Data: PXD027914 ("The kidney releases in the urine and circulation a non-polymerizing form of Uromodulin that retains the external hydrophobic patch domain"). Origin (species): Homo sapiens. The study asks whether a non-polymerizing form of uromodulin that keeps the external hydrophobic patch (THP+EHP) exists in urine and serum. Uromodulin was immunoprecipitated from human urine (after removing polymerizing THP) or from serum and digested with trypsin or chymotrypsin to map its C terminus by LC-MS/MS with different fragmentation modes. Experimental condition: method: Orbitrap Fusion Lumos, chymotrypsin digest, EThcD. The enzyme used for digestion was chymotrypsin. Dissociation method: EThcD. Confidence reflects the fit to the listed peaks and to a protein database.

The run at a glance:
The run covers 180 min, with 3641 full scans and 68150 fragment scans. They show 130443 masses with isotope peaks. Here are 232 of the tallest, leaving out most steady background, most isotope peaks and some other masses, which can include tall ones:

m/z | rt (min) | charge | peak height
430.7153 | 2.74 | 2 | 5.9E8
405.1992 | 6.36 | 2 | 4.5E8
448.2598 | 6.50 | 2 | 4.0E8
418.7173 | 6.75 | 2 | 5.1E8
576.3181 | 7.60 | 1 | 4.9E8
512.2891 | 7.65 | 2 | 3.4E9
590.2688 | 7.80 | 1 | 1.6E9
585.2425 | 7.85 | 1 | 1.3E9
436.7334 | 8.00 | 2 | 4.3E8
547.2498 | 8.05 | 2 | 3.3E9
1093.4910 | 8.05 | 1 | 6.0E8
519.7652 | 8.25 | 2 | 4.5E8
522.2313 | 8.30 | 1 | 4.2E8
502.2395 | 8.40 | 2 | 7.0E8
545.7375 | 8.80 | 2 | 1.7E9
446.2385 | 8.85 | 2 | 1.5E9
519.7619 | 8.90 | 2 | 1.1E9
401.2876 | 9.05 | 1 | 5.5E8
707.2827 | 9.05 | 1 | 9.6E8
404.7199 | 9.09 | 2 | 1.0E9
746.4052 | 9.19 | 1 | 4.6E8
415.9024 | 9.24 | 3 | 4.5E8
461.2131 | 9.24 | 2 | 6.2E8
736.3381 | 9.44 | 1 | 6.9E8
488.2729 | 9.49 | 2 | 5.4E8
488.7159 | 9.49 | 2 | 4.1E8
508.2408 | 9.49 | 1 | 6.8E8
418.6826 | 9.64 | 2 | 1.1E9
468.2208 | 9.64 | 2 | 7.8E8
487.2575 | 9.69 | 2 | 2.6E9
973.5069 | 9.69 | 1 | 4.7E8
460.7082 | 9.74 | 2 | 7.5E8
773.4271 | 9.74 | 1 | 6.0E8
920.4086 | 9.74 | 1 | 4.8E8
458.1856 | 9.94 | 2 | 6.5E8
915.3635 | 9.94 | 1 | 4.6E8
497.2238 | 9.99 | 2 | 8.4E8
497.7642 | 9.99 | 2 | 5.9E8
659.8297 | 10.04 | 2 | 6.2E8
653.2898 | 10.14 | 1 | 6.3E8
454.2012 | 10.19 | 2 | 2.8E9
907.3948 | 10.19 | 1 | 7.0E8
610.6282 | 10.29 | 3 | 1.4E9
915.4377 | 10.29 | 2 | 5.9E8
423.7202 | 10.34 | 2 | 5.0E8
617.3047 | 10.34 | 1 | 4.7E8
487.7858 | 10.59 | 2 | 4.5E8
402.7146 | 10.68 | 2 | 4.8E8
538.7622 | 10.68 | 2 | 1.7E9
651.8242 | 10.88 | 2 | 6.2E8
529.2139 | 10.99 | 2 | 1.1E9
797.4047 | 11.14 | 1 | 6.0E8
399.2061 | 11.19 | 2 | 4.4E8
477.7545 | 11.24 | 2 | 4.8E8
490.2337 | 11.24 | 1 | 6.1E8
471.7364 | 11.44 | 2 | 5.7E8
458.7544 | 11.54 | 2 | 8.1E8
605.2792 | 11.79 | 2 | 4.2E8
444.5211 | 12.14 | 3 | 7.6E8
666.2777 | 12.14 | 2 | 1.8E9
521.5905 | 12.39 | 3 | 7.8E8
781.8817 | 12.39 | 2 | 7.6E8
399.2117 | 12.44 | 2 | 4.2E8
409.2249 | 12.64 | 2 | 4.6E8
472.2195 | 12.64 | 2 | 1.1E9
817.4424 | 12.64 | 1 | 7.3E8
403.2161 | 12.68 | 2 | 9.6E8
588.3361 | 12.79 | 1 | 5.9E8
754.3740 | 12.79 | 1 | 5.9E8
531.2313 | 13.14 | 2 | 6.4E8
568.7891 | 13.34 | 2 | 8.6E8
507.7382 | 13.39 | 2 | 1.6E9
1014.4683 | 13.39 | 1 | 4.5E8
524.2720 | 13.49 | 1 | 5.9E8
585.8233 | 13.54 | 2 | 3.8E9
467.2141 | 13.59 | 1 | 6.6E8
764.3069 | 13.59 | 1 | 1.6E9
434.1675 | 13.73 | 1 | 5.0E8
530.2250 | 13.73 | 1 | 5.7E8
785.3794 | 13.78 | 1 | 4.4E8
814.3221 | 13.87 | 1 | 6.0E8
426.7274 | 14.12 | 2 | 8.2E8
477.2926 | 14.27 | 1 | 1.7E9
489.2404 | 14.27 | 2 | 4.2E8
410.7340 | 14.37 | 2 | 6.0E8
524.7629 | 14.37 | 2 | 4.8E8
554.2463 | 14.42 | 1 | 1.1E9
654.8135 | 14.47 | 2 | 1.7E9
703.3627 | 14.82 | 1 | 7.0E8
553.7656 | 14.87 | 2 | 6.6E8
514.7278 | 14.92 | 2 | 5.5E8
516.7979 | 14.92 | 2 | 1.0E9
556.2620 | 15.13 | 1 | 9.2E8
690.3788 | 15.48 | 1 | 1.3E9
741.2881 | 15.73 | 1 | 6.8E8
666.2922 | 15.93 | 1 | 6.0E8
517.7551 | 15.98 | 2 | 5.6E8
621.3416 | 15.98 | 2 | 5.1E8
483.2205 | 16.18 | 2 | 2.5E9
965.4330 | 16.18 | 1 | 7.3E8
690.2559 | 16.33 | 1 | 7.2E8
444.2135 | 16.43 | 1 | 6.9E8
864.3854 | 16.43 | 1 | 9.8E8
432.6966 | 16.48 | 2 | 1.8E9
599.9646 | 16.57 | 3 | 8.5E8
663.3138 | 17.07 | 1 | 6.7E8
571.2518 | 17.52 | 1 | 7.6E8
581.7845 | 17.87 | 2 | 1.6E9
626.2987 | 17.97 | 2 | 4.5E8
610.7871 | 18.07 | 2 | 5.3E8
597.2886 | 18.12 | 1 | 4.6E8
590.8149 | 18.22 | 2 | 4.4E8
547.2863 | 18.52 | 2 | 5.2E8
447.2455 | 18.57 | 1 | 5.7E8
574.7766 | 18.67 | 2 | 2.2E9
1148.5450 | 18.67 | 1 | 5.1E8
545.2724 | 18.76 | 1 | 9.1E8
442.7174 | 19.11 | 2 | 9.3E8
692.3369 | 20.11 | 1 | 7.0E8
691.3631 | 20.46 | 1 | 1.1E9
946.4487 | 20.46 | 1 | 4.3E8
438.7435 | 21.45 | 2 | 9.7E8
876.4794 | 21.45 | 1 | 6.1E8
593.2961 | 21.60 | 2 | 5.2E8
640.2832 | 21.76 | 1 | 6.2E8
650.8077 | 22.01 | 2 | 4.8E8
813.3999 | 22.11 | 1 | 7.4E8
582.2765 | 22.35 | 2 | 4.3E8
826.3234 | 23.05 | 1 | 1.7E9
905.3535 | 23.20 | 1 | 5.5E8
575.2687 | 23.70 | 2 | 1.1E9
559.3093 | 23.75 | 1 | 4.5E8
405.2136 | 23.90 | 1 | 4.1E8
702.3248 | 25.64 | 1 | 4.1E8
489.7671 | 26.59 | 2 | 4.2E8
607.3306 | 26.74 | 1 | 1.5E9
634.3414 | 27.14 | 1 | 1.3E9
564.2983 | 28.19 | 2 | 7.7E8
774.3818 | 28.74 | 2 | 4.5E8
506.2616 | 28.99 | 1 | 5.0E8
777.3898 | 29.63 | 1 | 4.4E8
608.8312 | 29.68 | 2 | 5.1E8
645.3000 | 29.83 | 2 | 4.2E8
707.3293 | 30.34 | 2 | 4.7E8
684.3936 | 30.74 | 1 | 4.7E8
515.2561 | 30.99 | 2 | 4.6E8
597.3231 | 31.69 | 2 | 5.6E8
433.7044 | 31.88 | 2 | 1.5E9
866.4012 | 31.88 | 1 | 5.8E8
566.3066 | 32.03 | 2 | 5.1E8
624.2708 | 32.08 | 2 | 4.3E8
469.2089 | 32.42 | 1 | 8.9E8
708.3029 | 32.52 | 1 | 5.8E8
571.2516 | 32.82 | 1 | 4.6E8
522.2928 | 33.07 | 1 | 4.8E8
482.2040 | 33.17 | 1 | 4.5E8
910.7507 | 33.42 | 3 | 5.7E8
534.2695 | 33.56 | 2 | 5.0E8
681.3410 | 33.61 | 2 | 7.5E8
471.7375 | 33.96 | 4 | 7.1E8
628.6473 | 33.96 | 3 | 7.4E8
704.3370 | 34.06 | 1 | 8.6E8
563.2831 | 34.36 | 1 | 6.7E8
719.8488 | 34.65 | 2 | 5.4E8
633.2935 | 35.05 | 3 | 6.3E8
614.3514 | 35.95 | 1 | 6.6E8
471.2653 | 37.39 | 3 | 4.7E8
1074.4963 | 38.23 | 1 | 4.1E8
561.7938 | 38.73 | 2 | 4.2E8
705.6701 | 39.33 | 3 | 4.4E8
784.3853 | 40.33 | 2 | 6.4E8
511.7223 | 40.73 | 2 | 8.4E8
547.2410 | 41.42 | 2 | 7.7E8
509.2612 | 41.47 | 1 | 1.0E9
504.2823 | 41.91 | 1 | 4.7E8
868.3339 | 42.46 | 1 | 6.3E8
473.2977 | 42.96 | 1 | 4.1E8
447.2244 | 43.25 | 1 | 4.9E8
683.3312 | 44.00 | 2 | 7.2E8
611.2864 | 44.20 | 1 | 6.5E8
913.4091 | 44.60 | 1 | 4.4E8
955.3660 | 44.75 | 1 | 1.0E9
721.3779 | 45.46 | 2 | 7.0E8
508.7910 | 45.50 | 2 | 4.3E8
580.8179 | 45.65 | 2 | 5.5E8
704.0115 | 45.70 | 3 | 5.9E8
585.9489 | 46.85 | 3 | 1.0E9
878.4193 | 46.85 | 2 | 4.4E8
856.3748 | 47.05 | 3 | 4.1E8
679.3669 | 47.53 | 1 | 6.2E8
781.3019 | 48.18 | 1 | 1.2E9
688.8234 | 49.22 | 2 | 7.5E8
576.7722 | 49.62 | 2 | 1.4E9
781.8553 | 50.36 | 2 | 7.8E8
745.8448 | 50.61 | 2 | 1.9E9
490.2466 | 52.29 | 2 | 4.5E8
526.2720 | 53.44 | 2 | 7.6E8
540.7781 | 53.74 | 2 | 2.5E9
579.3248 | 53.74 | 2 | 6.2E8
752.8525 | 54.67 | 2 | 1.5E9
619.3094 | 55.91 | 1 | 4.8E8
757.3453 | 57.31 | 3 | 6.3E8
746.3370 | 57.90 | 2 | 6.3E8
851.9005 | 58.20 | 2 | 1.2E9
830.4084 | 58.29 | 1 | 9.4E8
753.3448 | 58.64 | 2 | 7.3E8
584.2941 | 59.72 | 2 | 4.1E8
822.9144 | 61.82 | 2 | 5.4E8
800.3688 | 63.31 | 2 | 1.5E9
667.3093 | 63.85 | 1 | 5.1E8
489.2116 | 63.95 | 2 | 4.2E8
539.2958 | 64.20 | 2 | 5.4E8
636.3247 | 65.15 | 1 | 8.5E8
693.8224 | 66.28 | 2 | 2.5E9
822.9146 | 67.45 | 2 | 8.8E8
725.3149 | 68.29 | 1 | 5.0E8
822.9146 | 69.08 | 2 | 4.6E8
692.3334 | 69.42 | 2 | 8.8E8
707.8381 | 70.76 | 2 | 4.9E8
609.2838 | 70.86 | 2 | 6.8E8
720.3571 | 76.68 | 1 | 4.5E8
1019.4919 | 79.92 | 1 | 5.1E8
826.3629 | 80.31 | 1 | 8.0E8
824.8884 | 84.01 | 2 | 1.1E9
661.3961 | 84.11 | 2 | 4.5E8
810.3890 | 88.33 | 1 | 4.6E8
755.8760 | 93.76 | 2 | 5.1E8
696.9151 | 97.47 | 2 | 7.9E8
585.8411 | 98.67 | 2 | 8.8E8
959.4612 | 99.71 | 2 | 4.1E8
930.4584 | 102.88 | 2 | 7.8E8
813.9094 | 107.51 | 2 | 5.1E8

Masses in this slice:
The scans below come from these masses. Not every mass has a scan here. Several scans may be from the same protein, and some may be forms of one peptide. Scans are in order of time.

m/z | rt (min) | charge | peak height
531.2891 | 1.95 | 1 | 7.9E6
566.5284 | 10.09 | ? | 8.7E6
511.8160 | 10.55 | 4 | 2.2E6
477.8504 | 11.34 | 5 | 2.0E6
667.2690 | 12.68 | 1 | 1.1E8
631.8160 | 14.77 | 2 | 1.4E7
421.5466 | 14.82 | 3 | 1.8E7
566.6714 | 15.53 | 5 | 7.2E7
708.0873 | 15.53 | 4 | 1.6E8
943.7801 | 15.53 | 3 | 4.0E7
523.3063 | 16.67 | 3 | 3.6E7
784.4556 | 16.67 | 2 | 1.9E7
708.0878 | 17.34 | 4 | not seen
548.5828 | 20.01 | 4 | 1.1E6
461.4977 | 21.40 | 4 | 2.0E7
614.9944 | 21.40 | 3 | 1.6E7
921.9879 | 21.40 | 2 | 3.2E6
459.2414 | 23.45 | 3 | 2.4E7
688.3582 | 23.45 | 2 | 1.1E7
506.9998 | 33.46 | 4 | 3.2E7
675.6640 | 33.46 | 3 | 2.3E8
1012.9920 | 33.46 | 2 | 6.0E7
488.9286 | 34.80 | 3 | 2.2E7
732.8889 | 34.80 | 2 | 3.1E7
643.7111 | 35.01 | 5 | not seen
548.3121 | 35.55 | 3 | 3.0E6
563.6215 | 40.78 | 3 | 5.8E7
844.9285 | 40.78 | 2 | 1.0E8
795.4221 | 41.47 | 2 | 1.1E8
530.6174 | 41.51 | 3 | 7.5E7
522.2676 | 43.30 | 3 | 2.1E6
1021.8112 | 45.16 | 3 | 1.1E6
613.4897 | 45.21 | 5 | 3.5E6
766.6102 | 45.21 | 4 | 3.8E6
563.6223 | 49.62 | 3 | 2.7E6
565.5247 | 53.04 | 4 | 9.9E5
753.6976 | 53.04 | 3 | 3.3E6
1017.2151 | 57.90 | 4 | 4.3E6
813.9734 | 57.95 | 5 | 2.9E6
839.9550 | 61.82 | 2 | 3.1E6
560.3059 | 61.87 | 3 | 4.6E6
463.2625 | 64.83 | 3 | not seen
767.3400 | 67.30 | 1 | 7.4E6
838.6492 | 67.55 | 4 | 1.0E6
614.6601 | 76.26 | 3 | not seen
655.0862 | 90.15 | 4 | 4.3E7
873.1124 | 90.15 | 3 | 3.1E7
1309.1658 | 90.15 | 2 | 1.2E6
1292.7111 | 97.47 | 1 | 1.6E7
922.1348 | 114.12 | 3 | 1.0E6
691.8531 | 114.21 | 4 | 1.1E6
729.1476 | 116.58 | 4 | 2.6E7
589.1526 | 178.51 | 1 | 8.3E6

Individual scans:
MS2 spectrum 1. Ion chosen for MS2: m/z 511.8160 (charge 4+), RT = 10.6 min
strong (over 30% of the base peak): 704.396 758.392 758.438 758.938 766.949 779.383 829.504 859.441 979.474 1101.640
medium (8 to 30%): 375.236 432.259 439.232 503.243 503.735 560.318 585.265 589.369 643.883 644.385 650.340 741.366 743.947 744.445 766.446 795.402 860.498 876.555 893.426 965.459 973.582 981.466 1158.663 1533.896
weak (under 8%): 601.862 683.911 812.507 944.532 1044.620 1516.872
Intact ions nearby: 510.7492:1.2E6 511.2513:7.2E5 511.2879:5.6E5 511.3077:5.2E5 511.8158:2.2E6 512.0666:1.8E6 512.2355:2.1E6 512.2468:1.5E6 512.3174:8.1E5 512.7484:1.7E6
Best candidate: no peptide assigned

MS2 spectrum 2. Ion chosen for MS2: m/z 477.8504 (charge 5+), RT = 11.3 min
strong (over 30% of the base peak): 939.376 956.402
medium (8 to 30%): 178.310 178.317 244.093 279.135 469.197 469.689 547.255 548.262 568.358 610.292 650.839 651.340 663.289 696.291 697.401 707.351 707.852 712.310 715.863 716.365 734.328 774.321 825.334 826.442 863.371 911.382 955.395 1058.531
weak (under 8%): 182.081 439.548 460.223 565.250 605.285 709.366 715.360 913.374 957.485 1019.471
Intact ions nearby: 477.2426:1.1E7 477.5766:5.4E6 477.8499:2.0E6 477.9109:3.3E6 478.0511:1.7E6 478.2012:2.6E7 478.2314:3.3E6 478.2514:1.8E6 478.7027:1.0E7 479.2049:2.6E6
Best candidate: no confident match

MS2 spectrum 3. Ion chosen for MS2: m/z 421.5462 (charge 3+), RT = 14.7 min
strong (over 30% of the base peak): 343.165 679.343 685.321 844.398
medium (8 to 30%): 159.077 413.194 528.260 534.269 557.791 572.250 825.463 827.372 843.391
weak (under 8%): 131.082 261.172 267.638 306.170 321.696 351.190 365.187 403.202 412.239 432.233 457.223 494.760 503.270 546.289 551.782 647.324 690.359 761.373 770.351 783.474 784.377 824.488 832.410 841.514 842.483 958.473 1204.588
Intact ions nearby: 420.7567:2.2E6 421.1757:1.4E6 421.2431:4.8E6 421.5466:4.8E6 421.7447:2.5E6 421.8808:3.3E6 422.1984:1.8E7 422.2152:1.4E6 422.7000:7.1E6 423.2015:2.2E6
Best candidate: GSNRASGVPDRF
Estimated confidence: 99%
From: Immunoglobulin kappa variable 2D-28 (IGKV2D-28, P01615)
What each peak is: 557.791: c11++, 534.269: y4, 647.324: c7, 958.473: c10, 432.233: c4, 365.187: b8++, 503.270: c5, 832.410: z8, 494.760: z9++, 267.638: y4++, 761.373: z7, 551.782: z10++, 690.359: y6, 306.170: z2

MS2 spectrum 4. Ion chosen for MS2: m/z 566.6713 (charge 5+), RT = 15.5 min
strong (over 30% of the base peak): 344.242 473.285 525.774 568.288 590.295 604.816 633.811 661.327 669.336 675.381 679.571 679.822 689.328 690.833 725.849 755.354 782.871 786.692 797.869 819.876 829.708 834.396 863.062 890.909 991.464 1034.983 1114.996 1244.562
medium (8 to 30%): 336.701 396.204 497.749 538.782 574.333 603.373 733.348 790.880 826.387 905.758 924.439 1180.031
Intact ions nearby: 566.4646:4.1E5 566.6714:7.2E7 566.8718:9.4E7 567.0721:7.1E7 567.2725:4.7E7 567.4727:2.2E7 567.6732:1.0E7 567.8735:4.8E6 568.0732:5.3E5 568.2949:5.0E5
Best candidate: VARETTC[Carbamidomethyl]SKESNEELTESC[Carbamidomethyl]ETKKL
Estimated confidence: 99%
From: Kininogen-1 (KNG1, P01042)
What each peak is: 525.774: c9++, 890.909: z15++, 690.833: c12++, 991.464: c17++, 344.242: c3, 633.811: c11++, 604.816: y10++, 755.354: c13++, 829.708: z21+++, 834.396: y14++, 819.876: c14++, 675.381: c6, 725.849: z12++, 1114.996: c19++, 782.871: z13++, 1034.983: c18++, 661.327: z11++, 473.285: c4, 863.062: c22+++, 669.336: y11++, 590.295: c10++, 790.880: y13++, 497.749: y8++, 905.758: c23+++, 574.333: c5, 826.387: z14++, 603.373: z5+H

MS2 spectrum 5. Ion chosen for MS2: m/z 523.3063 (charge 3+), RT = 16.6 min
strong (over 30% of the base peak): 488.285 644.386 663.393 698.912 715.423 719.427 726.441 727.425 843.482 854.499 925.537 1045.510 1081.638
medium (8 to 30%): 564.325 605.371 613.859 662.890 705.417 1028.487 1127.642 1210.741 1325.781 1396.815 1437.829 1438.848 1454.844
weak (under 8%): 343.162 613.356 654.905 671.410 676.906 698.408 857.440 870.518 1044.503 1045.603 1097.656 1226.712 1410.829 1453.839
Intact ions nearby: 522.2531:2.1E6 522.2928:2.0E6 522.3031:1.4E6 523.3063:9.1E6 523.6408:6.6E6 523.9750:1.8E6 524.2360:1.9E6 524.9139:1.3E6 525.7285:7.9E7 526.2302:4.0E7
Best candidate: NEVKRAQRQVVAGL
Estimated confidence: 99%
From: Kininogen-1 (KNG1, P01042)
What each peak is: 715.423: c6, 854.499: z8, 488.285: c4, 1081.638: z10, 843.482: c7, 726.441: z7, 663.393: c11++, 719.427: z13++, 644.386: c5, 925.537: z9, 698.912: c12++, 1438.848: z13+H, 613.859: c10++, 1325.781: c11, 1127.642: c9, 564.325: c9++, 1396.815: c12, 605.371: z11++, 1210.741: z11+H, 1226.712: c10, 654.905: z12++, 1097.656: y10, 870.518: y8, 343.162: b3

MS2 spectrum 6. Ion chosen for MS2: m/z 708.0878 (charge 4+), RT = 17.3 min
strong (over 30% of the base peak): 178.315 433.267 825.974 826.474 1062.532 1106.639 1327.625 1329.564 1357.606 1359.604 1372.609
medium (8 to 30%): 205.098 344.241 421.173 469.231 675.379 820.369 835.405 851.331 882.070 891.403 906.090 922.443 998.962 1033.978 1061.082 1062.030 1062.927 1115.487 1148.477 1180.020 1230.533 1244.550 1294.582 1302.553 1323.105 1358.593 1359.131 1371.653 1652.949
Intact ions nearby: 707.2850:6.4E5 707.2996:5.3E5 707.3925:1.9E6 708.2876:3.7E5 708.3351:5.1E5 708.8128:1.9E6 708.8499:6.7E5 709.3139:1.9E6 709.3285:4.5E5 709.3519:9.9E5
Best candidate: VARETTC[Carbamidomethyl]SKESNEELTESC[Carbamidomethyl]ETKKL
Estimated confidence: 90%
From: Kininogen-1 (KNG1, P01042)
What each peak is: 1357.606: z23++, 344.241: c3, 820.369: c21+++, 675.379: c6, 835.405: c7, 922.443: c8

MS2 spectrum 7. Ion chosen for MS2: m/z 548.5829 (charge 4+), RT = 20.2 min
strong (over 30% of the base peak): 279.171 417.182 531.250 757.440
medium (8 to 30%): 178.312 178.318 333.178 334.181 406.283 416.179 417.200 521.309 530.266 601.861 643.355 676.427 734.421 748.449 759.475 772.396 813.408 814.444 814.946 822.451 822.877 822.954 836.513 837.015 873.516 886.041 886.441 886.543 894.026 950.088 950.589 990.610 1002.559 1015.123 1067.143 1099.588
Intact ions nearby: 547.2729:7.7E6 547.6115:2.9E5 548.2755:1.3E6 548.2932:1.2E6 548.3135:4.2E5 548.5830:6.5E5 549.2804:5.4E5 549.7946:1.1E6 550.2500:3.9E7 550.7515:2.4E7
Best candidate: FKIDNVKKARVQVVAGKKY
Estimated confidence: 90%
From: Kininogen-1 (KNG1, P01042)
What each peak is: 950.589: c17++ 13C, 837.015: z15++ 13C, 950.088: c17++, 734.421: c6, 521.309: c4, 676.427: c18+++, 886.543: c16++ 13C, 601.861: z11++, 990.610: c8, 894.026: z16++, 836.513: z15++, 886.041: c16++, 406.283: c3, 748.449: z7

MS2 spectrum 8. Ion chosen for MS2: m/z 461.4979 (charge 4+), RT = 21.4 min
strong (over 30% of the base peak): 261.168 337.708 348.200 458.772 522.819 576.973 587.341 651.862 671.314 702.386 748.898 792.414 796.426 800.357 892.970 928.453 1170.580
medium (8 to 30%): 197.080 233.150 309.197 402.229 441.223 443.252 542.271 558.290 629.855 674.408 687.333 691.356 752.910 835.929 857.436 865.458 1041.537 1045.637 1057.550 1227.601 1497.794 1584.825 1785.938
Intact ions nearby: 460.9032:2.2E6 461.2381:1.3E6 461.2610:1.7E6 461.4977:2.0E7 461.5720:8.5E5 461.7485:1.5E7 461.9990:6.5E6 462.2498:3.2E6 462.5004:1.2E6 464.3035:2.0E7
Best candidate: RSSRIGEIKEETTSHL
Estimated confidence: 99%
From: a variant or close relative of Kininogen-1 (KNG1, P01042)
What each peak is: 522.819: c9++, 800.357: z7, 587.341: c10++, 337.708: c6++, 792.414: z14++, 796.426: c14++, 1170.580: z10, 748.898: z13++, 261.168: c2, 348.200: c3, 671.314: z6, 458.772: c8++, 651.862: c11++, 928.453: z8, 702.386: c12++, 576.973: c15+++, 752.910: c13++, 542.271: z5, 558.290: y5, 835.929: z15++, 1497.794: z13+H, 687.333: y6, 1584.825: z14+H, 309.197: c5++, 402.229: c7++, 441.223: z4, 1227.601: z11, 1041.537: z9, 674.408: c6, 1057.550: y9

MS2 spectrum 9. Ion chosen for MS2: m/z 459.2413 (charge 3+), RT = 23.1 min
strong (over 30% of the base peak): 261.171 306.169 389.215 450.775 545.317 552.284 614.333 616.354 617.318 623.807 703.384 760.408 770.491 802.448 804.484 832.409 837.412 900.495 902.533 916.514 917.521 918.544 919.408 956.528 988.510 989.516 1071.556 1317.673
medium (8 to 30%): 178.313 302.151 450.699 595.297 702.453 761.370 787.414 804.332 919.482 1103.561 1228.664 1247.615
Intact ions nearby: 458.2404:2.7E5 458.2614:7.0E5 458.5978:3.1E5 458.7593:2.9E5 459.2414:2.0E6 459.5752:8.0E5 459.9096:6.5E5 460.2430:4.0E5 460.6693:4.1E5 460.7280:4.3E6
Compared with scan 3, the neutral mass is about 113.09 Da heavier. Shared peaks include scan 3's z2, z7 and z8. Shifted by that mass, divided by the ion's charge: scan 3's c4 to 545.317 (c5 here), c5 to 616.354 (c6 here), c7 to 760.408 (c8 here), c10 to 1071.556 (c11 here), c11++ to 614.333 (c12++ here).
Best candidate: LGSNRASGVPDRF
Estimated confidence: 99%
From: Immunoglobulin kappa variable 2D-28 (IGKV2D-28, P01615)
What each peak is: 760.408: c8, 1071.556: c11, 614.333: c12++, 617.318: z5, 989.516: z9+H, 389.215: c4, 988.510: z9, 956.528: c10, 832.409: z8, 623.807: z12++, 545.317: c5, 616.354: c6, 703.384: c7, 306.169: z2, 761.370: z7, 1103.561: z10+H, 595.297: z11++, 1247.615: z12+H

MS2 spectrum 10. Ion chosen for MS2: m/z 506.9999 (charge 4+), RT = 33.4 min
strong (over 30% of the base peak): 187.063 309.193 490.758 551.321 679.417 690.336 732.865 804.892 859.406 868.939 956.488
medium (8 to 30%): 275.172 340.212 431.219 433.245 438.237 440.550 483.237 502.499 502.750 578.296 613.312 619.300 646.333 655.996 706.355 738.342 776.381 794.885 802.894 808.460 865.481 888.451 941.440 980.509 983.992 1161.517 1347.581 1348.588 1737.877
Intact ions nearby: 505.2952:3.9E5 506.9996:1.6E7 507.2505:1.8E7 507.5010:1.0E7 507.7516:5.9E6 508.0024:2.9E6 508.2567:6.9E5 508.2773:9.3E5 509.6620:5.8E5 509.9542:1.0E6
Best candidate: KYEIKEGDC[Carbamidomethyl]PVQSGKTW
Estimated confidence: 99%
From: Kininogen-1 (KNG1, P01042)
What each peak is: 868.939: c15++, 679.417: c5, 490.758: c8++, 732.865: c12++, 859.406: z15++, 804.892: c14++, 690.336: z6, 309.193: c2, 551.321: c4, 794.885: z14++, 578.296: y5, 980.509: c8, 1348.588: z12+H, 706.355: y6, 438.237: c3, 502.750: parent-NH3++++, 340.212: c5++, 738.342: z13++, 802.894: y14++, 613.312: c16+++, 502.499: parent-H2O++++, 433.245: c7++, 440.550: b11+++, 1347.581: z12, 1161.517: z10, 776.381: c13++, 865.481: c7, 483.237: b12+++, 619.300: c10++, 808.460: c6

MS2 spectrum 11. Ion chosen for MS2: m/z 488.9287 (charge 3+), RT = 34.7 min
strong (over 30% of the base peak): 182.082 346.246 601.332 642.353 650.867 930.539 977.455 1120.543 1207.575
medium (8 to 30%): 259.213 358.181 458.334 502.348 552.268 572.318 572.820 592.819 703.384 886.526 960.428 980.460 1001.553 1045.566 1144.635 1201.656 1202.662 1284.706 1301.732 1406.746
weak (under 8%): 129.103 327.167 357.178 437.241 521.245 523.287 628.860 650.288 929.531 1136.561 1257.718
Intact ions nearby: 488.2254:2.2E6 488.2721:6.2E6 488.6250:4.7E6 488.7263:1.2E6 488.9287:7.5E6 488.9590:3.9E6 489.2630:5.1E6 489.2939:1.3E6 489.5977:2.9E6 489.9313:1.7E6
Best candidate: KISRVEAEDVGVY
Estimated confidence: 99%
From: Immunoglobulin kappa variable 2D-28 (IGKV2D-28, P01615) (or a close relative)
What each peak is: 642.353: b12++, 650.867: c12++, 601.332: c11++, 182.082: y1, 1120.543: z10, 346.246: c3, 1207.575: z11, 930.539: c8, 572.820: c10++, 259.213: c2, 1045.566: c9, 980.460: y9, 1144.635: c10, 592.819: b11++, 1202.662: c11 13C, 502.348: c4, 552.268: y5, 1201.656: c11, 523.287: c9++, 437.241: y4, 929.531: c8-H, 1136.561: y10

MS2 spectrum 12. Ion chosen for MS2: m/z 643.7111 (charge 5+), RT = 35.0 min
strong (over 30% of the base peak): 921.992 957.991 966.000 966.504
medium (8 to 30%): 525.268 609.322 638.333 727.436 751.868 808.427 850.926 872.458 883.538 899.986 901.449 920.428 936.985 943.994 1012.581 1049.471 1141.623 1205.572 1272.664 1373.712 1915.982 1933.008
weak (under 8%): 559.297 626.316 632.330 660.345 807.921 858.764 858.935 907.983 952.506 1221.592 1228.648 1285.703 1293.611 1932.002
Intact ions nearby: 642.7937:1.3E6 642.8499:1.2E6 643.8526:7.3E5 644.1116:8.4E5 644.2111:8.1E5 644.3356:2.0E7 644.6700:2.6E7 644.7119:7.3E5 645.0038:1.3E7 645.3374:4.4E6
Best candidate: VARETTC[Carbamidomethyl]SKESNEELTESC[Carbamidomethyl]ETKKLGQSL
Estimated confidence: 60%
Other possibilities: anything else (confidence 40%)
From: Kininogen-1 (KNG1, P01042), if the peptide is right
What each peak is: 920.428: y24+++

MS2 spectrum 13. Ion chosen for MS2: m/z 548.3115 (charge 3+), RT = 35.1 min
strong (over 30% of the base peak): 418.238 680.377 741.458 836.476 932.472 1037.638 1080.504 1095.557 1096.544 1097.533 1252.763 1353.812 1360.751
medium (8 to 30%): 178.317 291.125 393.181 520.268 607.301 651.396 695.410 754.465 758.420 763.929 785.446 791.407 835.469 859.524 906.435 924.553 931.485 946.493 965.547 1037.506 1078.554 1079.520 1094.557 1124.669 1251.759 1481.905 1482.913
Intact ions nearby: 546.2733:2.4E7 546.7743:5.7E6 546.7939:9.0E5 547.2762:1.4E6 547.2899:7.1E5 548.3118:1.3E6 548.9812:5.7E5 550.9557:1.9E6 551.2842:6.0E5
Best candidate: unassigned

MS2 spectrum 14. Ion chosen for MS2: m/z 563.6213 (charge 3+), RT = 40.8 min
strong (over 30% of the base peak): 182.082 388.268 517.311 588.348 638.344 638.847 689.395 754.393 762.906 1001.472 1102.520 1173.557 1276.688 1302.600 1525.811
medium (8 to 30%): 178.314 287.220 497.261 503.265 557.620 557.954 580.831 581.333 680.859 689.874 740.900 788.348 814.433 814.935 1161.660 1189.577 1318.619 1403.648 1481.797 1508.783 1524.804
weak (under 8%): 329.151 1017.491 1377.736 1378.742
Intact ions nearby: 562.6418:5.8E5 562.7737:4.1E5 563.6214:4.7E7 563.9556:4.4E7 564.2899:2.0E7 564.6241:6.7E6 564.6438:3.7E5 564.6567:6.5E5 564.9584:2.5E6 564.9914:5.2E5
Best candidate: RITEATKTVGSDTFY
Estimated confidence: 99%
From: Kininogen-1 (KNG1, P01042)
What each peak is: 754.393: b14++, 762.906: c14++, 638.847: c12++, 1302.600: z12, 517.311: c4, 388.268: c3, 1173.557: z11, 1276.688: c12, 1001.472: z9, 588.348: c5, 1102.520: z10, 689.395: c6, 182.082: y1, 680.859: b13++, 1318.619: y12, 287.220: c2, 1403.648: z13, 1161.660: c11, 581.333: c11++, 557.954: parent-H2O+++ 13C, 788.348: y7, 1189.577: y11, 557.620: parent-H2O+++, 1524.804: c14, 1378.742: c13 13C, 1377.736: c13, 1017.491: y9, 329.151: y2

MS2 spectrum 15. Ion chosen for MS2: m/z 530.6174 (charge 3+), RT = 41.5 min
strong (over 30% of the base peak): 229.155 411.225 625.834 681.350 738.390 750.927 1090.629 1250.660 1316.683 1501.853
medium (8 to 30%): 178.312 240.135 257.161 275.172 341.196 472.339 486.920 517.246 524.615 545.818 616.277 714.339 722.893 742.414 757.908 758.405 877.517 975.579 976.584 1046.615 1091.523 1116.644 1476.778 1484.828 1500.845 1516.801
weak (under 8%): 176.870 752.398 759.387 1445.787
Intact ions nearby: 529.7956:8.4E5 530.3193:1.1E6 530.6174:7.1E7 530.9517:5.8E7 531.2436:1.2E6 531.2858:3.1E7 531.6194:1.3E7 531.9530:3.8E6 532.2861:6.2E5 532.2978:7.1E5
Best candidate: EKKIYPTVNC[Carbamidomethyl]QPL
Estimated confidence: 99%
From: Kininogen-1 (KNG1, P01042)
What each peak is: 681.350: b11++, 1250.660: c10, 738.390: c12++, 1090.629: c9, 1316.683: z11, 229.155: y2, 625.834: c10++, 341.196: z3, 275.172: c2, 1091.523: y9, 524.615: parent-H2O+++, 742.414: b6-NH3, 877.517: c7, 722.893: z12++, 976.584: c8, 714.339: z6, 240.135: b2-H2O, 545.818: c9++, 975.579: c8-H, 517.246: y4, 616.277: z5+H, 1445.787: z12+H

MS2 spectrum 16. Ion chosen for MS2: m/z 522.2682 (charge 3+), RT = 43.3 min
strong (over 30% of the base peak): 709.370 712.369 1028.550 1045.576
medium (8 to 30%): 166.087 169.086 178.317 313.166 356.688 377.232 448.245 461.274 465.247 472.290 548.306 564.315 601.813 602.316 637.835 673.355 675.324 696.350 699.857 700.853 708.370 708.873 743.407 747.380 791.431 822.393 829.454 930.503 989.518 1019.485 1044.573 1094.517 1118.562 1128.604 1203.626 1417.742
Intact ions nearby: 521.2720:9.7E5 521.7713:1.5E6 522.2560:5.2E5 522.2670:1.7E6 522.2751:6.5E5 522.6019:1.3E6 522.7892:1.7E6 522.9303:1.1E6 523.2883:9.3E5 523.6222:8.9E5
Best candidate: GLGVQEPHPGERAAF
Estimated confidence: 99%
From: Nicotinate phosphoribosyltransferase (NAPRT, Q6XQN6)
What each peak is: 709.370: c14++ 13C, 708.873: c14++, 1094.517: z10, 472.290: c5, 673.355: c13++, 747.380: y7, 1118.562: c11, 166.087: y1, 637.835: c12++, 448.245: z4, 989.518: c10

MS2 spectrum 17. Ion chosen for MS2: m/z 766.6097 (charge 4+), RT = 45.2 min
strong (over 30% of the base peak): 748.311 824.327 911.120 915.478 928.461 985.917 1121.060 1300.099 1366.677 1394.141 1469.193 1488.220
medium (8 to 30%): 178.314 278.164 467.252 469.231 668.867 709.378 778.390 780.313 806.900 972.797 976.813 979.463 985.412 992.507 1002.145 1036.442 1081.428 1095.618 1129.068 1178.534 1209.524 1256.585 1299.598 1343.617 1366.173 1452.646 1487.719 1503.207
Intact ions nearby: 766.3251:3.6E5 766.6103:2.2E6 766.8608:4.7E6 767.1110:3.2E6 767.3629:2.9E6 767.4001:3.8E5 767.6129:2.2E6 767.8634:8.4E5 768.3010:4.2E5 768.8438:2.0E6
Best candidate: [Gln->pyro-Glu]-QDC[Carbamidomethyl]EYKDAAKAATGEC[Carbamidomethyl]TATVGKRSSTKF
Estimated confidence: 90%
From: Kininogen-1 (KNG1, P01042)
What each peak is: 1394.141: c26++, 1121.060: z22++, 1300.099: c24++, 824.327: c6, 985.917: c18++, 928.461: z18++, 1209.524: c10, 1452.646: c13, 1178.534: c22++, 1095.618: z10+H, 992.507: z19++, 778.390: z14++, 806.900: z15++, 979.463: z27+++, 278.164: z2, 1129.068: y22++, 709.378: z6, 467.252: z4+H, 1081.428: c9, 1256.585: c23++, 1343.617: c25++, 1036.442: c19++

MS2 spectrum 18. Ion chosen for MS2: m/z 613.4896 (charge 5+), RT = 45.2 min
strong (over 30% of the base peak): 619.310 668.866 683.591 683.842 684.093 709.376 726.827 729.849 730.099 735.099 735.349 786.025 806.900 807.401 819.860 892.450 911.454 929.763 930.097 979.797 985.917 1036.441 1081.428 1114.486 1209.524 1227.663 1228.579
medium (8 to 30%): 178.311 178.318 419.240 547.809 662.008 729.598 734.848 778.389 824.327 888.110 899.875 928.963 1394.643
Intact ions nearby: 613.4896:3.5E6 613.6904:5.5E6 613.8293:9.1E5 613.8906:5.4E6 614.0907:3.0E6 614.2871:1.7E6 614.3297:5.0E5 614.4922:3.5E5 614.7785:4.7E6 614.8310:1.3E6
Same neutral mass as scan 17, in a different charge state and at about the same time. Shared peaks include scan 17's c6, c9, c10, c18++, c19++, z6, z14++ and z15++.
Best candidate: [Gln->pyro-Glu]-QDC[Carbamidomethyl]EYKDAAKAATGEC[Carbamidomethyl]TATVGKRSSTKF
Estimated confidence: 90%
From: Kininogen-1 (KNG1, P01042)
What each peak is: 930.097: c26+++ 13C, 1114.486: c21++, 819.860: c15++, 726.827: c13++, 709.376: z6, 985.917: c18++, 929.763: c26+++, 1209.524: c10, 807.401: z15++ 13C, 806.900: z15++, 786.025: c22+++, 619.310: z18+++, 1036.441: c19++, 1081.428: c9, 547.809: z10++, 899.875: c16++, 824.327: c6, 778.389: z14++, 419.240: z7++, 662.008: z19+++

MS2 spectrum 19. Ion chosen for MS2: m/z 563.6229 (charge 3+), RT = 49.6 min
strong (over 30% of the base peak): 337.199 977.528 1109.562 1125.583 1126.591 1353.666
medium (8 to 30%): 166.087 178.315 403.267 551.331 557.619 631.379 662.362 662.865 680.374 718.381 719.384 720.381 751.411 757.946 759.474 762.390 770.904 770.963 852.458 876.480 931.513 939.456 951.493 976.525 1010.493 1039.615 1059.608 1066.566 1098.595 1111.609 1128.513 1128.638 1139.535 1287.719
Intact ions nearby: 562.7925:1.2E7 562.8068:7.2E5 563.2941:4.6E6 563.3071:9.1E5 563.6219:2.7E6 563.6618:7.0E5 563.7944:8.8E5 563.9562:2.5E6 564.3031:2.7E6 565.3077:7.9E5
Best candidate: YRITEATKTVGSDTF
Estimated confidence: 99%
From: Kininogen-1 (KNG1, P01042)
What each peak is: 337.199: c2, 1353.666: z13, 662.865: c12++, 680.374: c5, 762.390: b14++, 1010.493: z10, 720.381: c13++, 770.904: c14++, 551.331: c4, 1139.535: z11, 852.458: c7, 751.411: c6, 939.456: z9, 166.087: y1, 557.619: parent-H2O+++

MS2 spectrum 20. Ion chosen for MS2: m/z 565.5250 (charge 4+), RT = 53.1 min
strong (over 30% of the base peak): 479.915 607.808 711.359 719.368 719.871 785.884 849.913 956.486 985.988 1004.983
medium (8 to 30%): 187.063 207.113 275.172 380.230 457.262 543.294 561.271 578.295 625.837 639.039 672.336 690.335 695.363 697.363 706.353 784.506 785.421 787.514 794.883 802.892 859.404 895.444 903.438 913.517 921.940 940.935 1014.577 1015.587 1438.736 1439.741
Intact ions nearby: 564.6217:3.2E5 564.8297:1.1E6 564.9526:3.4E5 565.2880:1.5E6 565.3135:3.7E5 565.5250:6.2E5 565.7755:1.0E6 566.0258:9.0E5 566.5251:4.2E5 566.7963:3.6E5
Compared with scan 10, the neutral mass is about 234.10 Da heavier. Shared peaks include scan 10's y5, y6, y14++, z6, z14++ and z15++. Moved by the same mass, divided by the ion's charge: that scan's b12+++ to 561.271 (b14+++ here), c2 to 543.294 (c4 here), c3 to 672.336 (c5 here), c4 to 785.421 (c6 here), c5 to 913.517 (c7 here).
Best candidate: SFKYEIKEGDC[Carbamidomethyl]PVQSGKTW
Estimated confidence: 99%
From: Kininogen-1 (KNG1, P01042)
What each peak is: 1004.983: z17++, 607.808: c10++, 985.988: c17++, 849.913: c14++, 785.884: c13++, 940.935: z16++, 380.230: c3, 207.113: a2, 543.294: c4, 859.404: z15++, 690.335: z6, 794.883: z14++, 921.940: c16++, 672.336: c5, 457.262: c7++, 785.421: c6, 913.517: c7, 561.271: b14+++, 802.892: y14++, 706.353: y6, 578.295: y5

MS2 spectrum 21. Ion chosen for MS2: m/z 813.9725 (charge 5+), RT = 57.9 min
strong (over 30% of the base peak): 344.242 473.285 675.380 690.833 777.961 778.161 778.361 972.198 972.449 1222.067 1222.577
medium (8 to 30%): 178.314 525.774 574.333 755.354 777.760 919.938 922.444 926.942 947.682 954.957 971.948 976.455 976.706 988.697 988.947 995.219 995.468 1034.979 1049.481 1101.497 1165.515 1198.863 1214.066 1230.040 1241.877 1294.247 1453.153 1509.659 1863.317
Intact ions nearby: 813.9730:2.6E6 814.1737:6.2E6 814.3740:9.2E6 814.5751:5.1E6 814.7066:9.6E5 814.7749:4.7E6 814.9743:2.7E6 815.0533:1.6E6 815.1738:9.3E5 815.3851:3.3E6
Compared with scan 6, the neutral mass is about 1236.50 Da heavier. Recurring here: scan 6's c3, c6 and c8.
Best candidate: VARETTC[Carbamidomethyl]SKESNEELTESC[Carbamidomethyl]ETKKLGQSLDC[Carbamidomethyl]NAEVY
Estimated confidence: 90%
From: Kininogen-1 (KNG1, P01042)
What each peak is: 675.380: c6, 344.242: c3, 690.833: c12++, 473.285: c4, 1241.877: z32+++, 574.333: c5, 922.444: c8, 1230.040: c21++, 1034.979: c18++, 1198.863: z31+++, 525.774: c9++, 919.938: z16++, 1214.066: y21-H2O++, 755.354: c13++, 926.942: c16++

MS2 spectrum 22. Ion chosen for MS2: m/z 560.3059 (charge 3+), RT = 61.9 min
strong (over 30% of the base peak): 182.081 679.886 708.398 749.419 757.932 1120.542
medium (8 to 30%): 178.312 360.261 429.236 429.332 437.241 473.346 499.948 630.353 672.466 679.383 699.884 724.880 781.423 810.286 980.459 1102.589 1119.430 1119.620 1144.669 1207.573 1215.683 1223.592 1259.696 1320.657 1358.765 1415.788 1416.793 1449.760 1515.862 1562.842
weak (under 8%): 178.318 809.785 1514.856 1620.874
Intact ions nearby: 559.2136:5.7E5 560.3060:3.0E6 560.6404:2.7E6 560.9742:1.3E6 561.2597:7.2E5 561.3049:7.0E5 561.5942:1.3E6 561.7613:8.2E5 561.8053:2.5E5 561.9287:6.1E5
Compared with scan 11, the neutral mass is about 214.13 Da heavier. Shared peaks include scan 11's y1, y4, y9, z10 and z11. Moved by the same mass, divided by the ion's charge: scan 11's b11++ to 699.884 (b13++ here), b12++ to 749.419 (b14++ here), c2 to 473.346 (c4 here), c8 to 1144.669 (c10 here), c9 to 1259.696 (c11 here).
Best candidate: TLKISRVEAEDVGVY
Estimated confidence: 99%
From: Immunoglobulin kappa variable 2D-28 (IGKV2D-28, P01615) (or a close relative)
What each peak is: 749.419: b14++, 757.932: c14++, 708.398: c13++, 182.081: y1, 1120.542: z10, 679.886: c12++, 360.261: c3, 1320.657: z12, 980.459: y9, 1207.573: z11, 1144.669: c10, 781.423: z14++, 473.346: c4, 1259.696: c11, 1223.592: y11, 1562.842: z14+H, 1358.765: c12, 699.884: b13++, 630.353: c11++, 724.880: z13++, 1449.760: z13+H, 1415.788: c13, 437.241: y4, 1514.856: c14

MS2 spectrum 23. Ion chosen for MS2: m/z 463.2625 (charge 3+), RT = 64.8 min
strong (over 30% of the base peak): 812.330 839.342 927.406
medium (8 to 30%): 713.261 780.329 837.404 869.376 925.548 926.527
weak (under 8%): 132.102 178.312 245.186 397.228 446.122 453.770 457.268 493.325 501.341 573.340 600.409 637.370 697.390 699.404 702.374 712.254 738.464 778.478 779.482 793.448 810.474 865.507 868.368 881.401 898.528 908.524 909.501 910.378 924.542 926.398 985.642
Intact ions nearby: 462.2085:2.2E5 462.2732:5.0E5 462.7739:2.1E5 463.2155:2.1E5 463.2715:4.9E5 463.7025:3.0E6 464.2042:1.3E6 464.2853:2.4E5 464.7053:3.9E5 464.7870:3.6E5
Best candidate: none found

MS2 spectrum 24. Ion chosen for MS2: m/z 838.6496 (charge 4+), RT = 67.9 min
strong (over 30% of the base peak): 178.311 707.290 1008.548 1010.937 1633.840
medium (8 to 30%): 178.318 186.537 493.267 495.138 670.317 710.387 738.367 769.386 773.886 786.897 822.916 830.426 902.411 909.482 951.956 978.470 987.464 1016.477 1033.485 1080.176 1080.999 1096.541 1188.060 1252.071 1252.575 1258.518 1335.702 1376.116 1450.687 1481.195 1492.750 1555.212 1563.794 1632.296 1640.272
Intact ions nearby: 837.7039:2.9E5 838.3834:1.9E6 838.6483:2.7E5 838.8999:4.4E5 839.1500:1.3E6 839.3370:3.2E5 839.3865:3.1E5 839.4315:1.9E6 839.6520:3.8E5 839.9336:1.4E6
Against scan 4, this peptide measures about 522.25 Da heavier. Shifted by that mass, divided by the ion's charge: that scan's c9++ to 786.897 (c13++ here), c12++ to 951.956 (c16++ here), c13++ to 1016.477 (c17++ here), c14++ to 1080.999 (c18++ here), c17++ to 1252.575 (c21++ here).
Best candidate: FIDFVARETTC[Carbamidomethyl]SKESNEELTESC[Carbamidomethyl]ETKKL
Estimated confidence: 90%
From: Kininogen-1 (KNG1, P01042)
What each peak is: 1252.575: c21++, 951.956: c16++, 1450.687: z12, 786.897: c13++, 987.464: z25+++, 1555.212: c26++, 1188.060: c20++, 1252.071: y21++, 710.387: c6, 1080.999: c18++, 1016.477: c17++, 1376.116: c23++, 978.470: z8
Another precursor seems to contribute: GGEVQAGAVQAGAGGPPAAL (2+, m/z 839.43): 670.317: b8, 769.386: b9, 909.482: y11, 1008.548: y12, 1096.541: b13, 1335.702: y16

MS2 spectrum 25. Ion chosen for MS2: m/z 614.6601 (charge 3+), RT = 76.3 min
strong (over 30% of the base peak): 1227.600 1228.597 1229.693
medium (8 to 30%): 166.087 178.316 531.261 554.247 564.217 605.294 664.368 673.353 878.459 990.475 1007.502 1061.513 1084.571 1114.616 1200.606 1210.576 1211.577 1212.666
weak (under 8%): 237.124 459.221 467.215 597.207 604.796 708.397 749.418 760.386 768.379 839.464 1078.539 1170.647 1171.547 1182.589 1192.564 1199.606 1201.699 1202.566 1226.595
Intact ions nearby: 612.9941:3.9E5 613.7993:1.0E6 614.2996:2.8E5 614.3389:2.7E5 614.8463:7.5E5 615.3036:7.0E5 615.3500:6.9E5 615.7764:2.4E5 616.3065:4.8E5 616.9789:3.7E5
Against scan 22, the neutral mass is about 163.06 Da heavier. Recurring here: scan 22's b14++ and c13++. Moved by the same mass, divided by the ion's charge: scan 22's c14++ to 839.464 (c15++ here).
Best candidate: TLKISRVEAEDVGVYY
Estimated confidence: 60%
Other possibilities: anything else (confidence 40%)
From: Immunoglobulin kappa variable 2D-28 (IGKV2D-28, P01615) (or a close relative), if the peptide is right
What each peak is: 708.397: c13++, 839.464: c15++, 749.418: b14++

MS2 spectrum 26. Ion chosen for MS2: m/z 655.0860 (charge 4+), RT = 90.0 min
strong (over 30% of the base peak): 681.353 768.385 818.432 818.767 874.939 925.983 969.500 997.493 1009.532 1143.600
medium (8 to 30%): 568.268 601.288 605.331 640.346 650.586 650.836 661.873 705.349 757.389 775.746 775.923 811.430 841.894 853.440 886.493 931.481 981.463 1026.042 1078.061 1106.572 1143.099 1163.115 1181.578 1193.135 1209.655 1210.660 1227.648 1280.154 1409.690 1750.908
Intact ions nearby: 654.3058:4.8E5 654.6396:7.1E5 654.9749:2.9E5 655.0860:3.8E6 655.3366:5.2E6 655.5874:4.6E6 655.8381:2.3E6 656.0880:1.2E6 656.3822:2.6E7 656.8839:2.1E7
Best candidate: GC[Carbamidomethyl]VHPISTQSPDLEPILRHGIQY
Estimated confidence: 99%
From: Kininogen-1 (KNG1, P01042)
What each peak is: 818.767: c22+++ 13C, 818.432: c22+++, 681.353: c6, 768.385: c7, 969.500: z17++, 997.493: c9, 925.983: z16++, 1009.532: c18++, 874.939: c16++, 1143.600: z20++ 13C, 811.430: z14++, 1106.572: c20++, 1409.690: c13, 650.836: parent-NH3++++, 1181.578: c11, 1163.115: c21++, 601.288: z5, 1143.099: z20++, 931.481: c17++, 705.349: c13++, 1210.660: z10+H, 757.389: z6, 1209.655: z10, 1026.042: z18++, 1078.061: c19++, 568.268: c5, 605.331: z10++, 775.923: y13++, 650.586: parent-H2O++++, 661.873: z11++, 886.493: y7, 1750.908: z15+H, 775.746: c21+++

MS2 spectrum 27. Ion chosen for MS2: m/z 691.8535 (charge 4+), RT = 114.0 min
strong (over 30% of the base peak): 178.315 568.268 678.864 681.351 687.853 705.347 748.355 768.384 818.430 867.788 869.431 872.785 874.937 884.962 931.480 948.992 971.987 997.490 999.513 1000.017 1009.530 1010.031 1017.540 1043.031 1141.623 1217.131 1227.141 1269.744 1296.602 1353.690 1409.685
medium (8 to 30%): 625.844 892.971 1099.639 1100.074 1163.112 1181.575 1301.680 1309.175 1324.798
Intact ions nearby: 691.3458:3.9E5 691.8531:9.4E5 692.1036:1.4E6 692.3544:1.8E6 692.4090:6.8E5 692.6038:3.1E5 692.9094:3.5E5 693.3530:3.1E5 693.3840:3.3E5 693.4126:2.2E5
Relative to scan 26, the neutral mass is about 147.07 Da heavier. The peaks in common include scan 26's c11, c13, c13++, c16++, c17++, c18++, c21++ and c22+++. Shifted by that mass, divided by the ion's charge: scan 26's z5 to 748.355 (z6 here), z10++ to 678.864 (z11++ here), z14++ to 884.962 (z15++ here), z16++ to 999.513 (z17++ here), z17++ to 1043.031 (z18++ here).
Best candidate: GC[Carbamidomethyl]VHPISTQSPDLEPILRHGIQYF
Estimated confidence: 99%
From: Kininogen-1 (KNG1, P01042)
What each peak is: 872.785: c23+++, 1409.685: c13, 681.351: c6, 768.384: c7, 1000.017: z17++ 13C, 1010.031: c18++ 13C, 1043.031: z18++, 997.490: c9, 678.864: z11++, 869.431: c8, 999.513: z17++, 1009.530: c18++, 948.992: z16++, 748.355: z6, 874.937: c16++, 818.430: c22+++, 884.962: z15++, 1017.540: z8, 705.347: c13++, 1227.141: c22++, 931.480: c17++, 568.268: c5, 1296.602: c12, 892.971: y15++, 1163.112: c21++, 1181.575: c11

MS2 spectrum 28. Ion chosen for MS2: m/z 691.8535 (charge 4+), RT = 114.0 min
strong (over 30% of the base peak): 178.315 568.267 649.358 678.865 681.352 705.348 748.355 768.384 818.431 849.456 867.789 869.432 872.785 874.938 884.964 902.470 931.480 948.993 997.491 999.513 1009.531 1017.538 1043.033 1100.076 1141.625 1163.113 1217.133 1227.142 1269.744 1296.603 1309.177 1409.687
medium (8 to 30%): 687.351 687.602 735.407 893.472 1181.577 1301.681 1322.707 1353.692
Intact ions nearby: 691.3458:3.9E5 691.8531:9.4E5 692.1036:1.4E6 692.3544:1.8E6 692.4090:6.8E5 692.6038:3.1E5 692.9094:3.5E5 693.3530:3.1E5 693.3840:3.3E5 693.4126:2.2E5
The same precursor as scan 27 and at about the same time. Recurring here: that scan's c23+++, z6, z8, z11++, z15++, z16++, z17++ and z18++.
Best candidate: GC[Carbamidomethyl]VHPISTQSPDLEPILRHGIQYF
Estimated confidence: 99%
From: Kininogen-1 (KNG1, P01042)
What each peak is: 1409.687: c13, 681.352: c6, 872.785: c23+++, 678.865: z11++, 869.432: c8, 1043.033: z18++, 768.384: c7, 997.491: c9, 948.993: z16++, 999.513: z17++, 1009.531: c18++, 748.355: z6, 818.431: c22+++, 874.938: c16++, 1017.538: z8, 1163.113: c21++, 1296.603: c12, 1227.142: c22++, 705.348: c13++, 931.480: c17++, 884.964: z15++, 568.267: c5, 849.456: y14++, 1181.577: c11, 687.602: parent-NH3++++, 735.407: z12++, 687.351: parent-H2O++++

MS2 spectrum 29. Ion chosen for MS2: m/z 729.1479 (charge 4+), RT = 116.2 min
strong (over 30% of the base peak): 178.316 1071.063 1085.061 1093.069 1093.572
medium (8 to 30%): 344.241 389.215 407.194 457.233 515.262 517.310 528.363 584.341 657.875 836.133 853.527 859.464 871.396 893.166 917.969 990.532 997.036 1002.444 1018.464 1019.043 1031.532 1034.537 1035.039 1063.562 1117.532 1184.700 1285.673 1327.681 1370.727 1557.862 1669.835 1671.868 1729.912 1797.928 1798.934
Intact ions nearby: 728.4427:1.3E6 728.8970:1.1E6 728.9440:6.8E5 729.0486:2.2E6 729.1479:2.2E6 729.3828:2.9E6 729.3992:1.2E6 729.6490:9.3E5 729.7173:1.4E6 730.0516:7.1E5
Best candidate: not identified

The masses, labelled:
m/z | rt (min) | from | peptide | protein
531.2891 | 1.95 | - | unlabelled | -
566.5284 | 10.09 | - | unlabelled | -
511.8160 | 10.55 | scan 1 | unlabelled | -
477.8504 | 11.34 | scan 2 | unlabelled | -
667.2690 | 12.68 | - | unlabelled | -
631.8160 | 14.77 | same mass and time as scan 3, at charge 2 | GSNRASGVPDRF | IGKV2D-28
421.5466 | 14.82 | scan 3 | GSNRASGVPDRF | IGKV2D-28
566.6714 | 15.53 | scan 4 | VARETTC[Carbamidomethyl]SKESNEELTESC[Carbamidomethyl]ETKKL | KNG1
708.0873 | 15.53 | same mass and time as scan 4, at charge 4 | VARETTC[Carbamidomethyl]SKESNEELTESC[Carbamidomethyl]ETKKL | KNG1
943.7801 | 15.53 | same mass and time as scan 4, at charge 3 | VARETTC[Carbamidomethyl]SKESNEELTESC[Carbamidomethyl]ETKKL | KNG1
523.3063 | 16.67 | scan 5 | NEVKRAQRQVVAGL | KNG1
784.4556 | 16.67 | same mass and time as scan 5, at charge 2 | NEVKRAQRQVVAGL | KNG1
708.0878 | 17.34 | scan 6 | VARETTC[Carbamidomethyl]SKESNEELTESC[Carbamidomethyl]ETKKL | KNG1
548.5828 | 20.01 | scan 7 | FKIDNVKKARVQVVAGKKY | KNG1
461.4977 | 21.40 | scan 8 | RSSRIGEIKEETTSHL | a variant or close relative of KNG1
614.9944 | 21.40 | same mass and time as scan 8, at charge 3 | RSSRIGEIKEETTSHL | a variant or close relative of KNG1
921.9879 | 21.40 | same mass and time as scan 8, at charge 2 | RSSRIGEIKEETTSHL | a variant or close relative of KNG1
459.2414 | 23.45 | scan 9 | LGSNRASGVPDRF | IGKV2D-28
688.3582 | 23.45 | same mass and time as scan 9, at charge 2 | LGSNRASGVPDRF | IGKV2D-28
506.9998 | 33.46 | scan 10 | KYEIKEGDC[Carbamidomethyl]PVQSGKTW | KNG1
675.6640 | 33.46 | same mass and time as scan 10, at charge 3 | KYEIKEGDC[Carbamidomethyl]PVQSGKTW | KNG1
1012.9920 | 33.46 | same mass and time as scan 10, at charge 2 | KYEIKEGDC[Carbamidomethyl]PVQSGKTW | KNG1
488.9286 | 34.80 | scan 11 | KISRVEAEDVGVY | IGKV2D-28 (or a close relative)
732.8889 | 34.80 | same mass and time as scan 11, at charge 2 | KISRVEAEDVGVY | IGKV2D-28 (or a close relative)
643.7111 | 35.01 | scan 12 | VARETTC[Carbamidomethyl]SKESNEELTESC[Carbamidomethyl]ETKKLGQSL (uncertain) | KNG1, if the peptide is right
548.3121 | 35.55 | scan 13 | unlabelled | -
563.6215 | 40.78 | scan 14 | RITEATKTVGSDTFY | KNG1
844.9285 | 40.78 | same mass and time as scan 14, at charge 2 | RITEATKTVGSDTFY | KNG1
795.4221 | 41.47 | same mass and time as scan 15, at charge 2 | EKKIYPTVNC[Carbamidomethyl]QPL | KNG1
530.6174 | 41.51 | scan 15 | EKKIYPTVNC[Carbamidomethyl]QPL | KNG1
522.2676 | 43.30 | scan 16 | GLGVQEPHPGERAAF | NAPRT
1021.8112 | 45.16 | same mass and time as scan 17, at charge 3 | [Gln->pyro-Glu]-QDC[Carbamidomethyl]EYKDAAKAATGEC[Carbamidomethyl]TATVGKRSSTKF | KNG1
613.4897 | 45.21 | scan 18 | [Gln->pyro-Glu]-QDC[Carbamidomethyl]EYKDAAKAATGEC[Carbamidomethyl]TATVGKRSSTKF | KNG1
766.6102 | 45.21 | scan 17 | [Gln->pyro-Glu]-QDC[Carbamidomethyl]EYKDAAKAATGEC[Carbamidomethyl]TATVGKRSSTKF | KNG1
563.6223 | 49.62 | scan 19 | YRITEATKTVGSDTF | KNG1
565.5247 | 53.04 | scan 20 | SFKYEIKEGDC[Carbamidomethyl]PVQSGKTW | KNG1
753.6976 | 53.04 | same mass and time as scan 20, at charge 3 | SFKYEIKEGDC[Carbamidomethyl]PVQSGKTW | KNG1
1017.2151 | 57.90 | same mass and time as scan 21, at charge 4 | VARETTC[Carbamidomethyl]SKESNEELTESC[Carbamidomethyl]ETKKLGQSLDC[Carbamidomethyl]NAEVY | KNG1
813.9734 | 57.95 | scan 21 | VARETTC[Carbamidomethyl]SKESNEELTESC[Carbamidomethyl]ETKKLGQSLDC[Carbamidomethyl]NAEVY | KNG1
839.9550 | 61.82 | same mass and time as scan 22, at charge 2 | TLKISRVEAEDVGVY | IGKV2D-28 (or a close relative)
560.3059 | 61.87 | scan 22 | TLKISRVEAEDVGVY | IGKV2D-28 (or a close relative)
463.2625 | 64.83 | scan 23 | unlabelled | -
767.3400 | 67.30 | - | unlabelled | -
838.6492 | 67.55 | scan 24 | FIDFVARETTC[Carbamidomethyl]SKESNEELTESC[Carbamidomethyl]ETKKL | KNG1
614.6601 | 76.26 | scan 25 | TLKISRVEAEDVGVYY (uncertain) | IGKV2D-28 (or a close relative), if the peptide is right
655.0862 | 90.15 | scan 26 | GC[Carbamidomethyl]VHPISTQSPDLEPILRHGIQY | KNG1
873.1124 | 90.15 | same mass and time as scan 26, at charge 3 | GC[Carbamidomethyl]VHPISTQSPDLEPILRHGIQY | KNG1
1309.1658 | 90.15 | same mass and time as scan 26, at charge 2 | GC[Carbamidomethyl]VHPISTQSPDLEPILRHGIQY | KNG1
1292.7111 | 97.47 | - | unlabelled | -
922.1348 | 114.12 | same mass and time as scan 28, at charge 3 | GC[Carbamidomethyl]VHPISTQSPDLEPILRHGIQYF | KNG1
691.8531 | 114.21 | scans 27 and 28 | GC[Carbamidomethyl]VHPISTQSPDLEPILRHGIQYF | KNG1
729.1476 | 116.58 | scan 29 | unlabelled | -
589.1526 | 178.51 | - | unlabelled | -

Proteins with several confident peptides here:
- Scans 3, 9, 11 and 22: 4 peptides of Immunoglobulin kappa variable 2D-28 (IGKV2D-28, P01615). These scans cover residues 75-87 and 97-111 of its 120 residues. 2 of the peptides could also come from a close relative. Scan 25 may belong here too.
- Scans 4, 5, 6, 7, 8, 10, 14, 15, 17, 18, 19, 20, 21, 24, 26, 27 and 28: 14 peptides of Kininogen-1 (KNG1, P01042) or of its close relatives. Scan 12 may belong here too.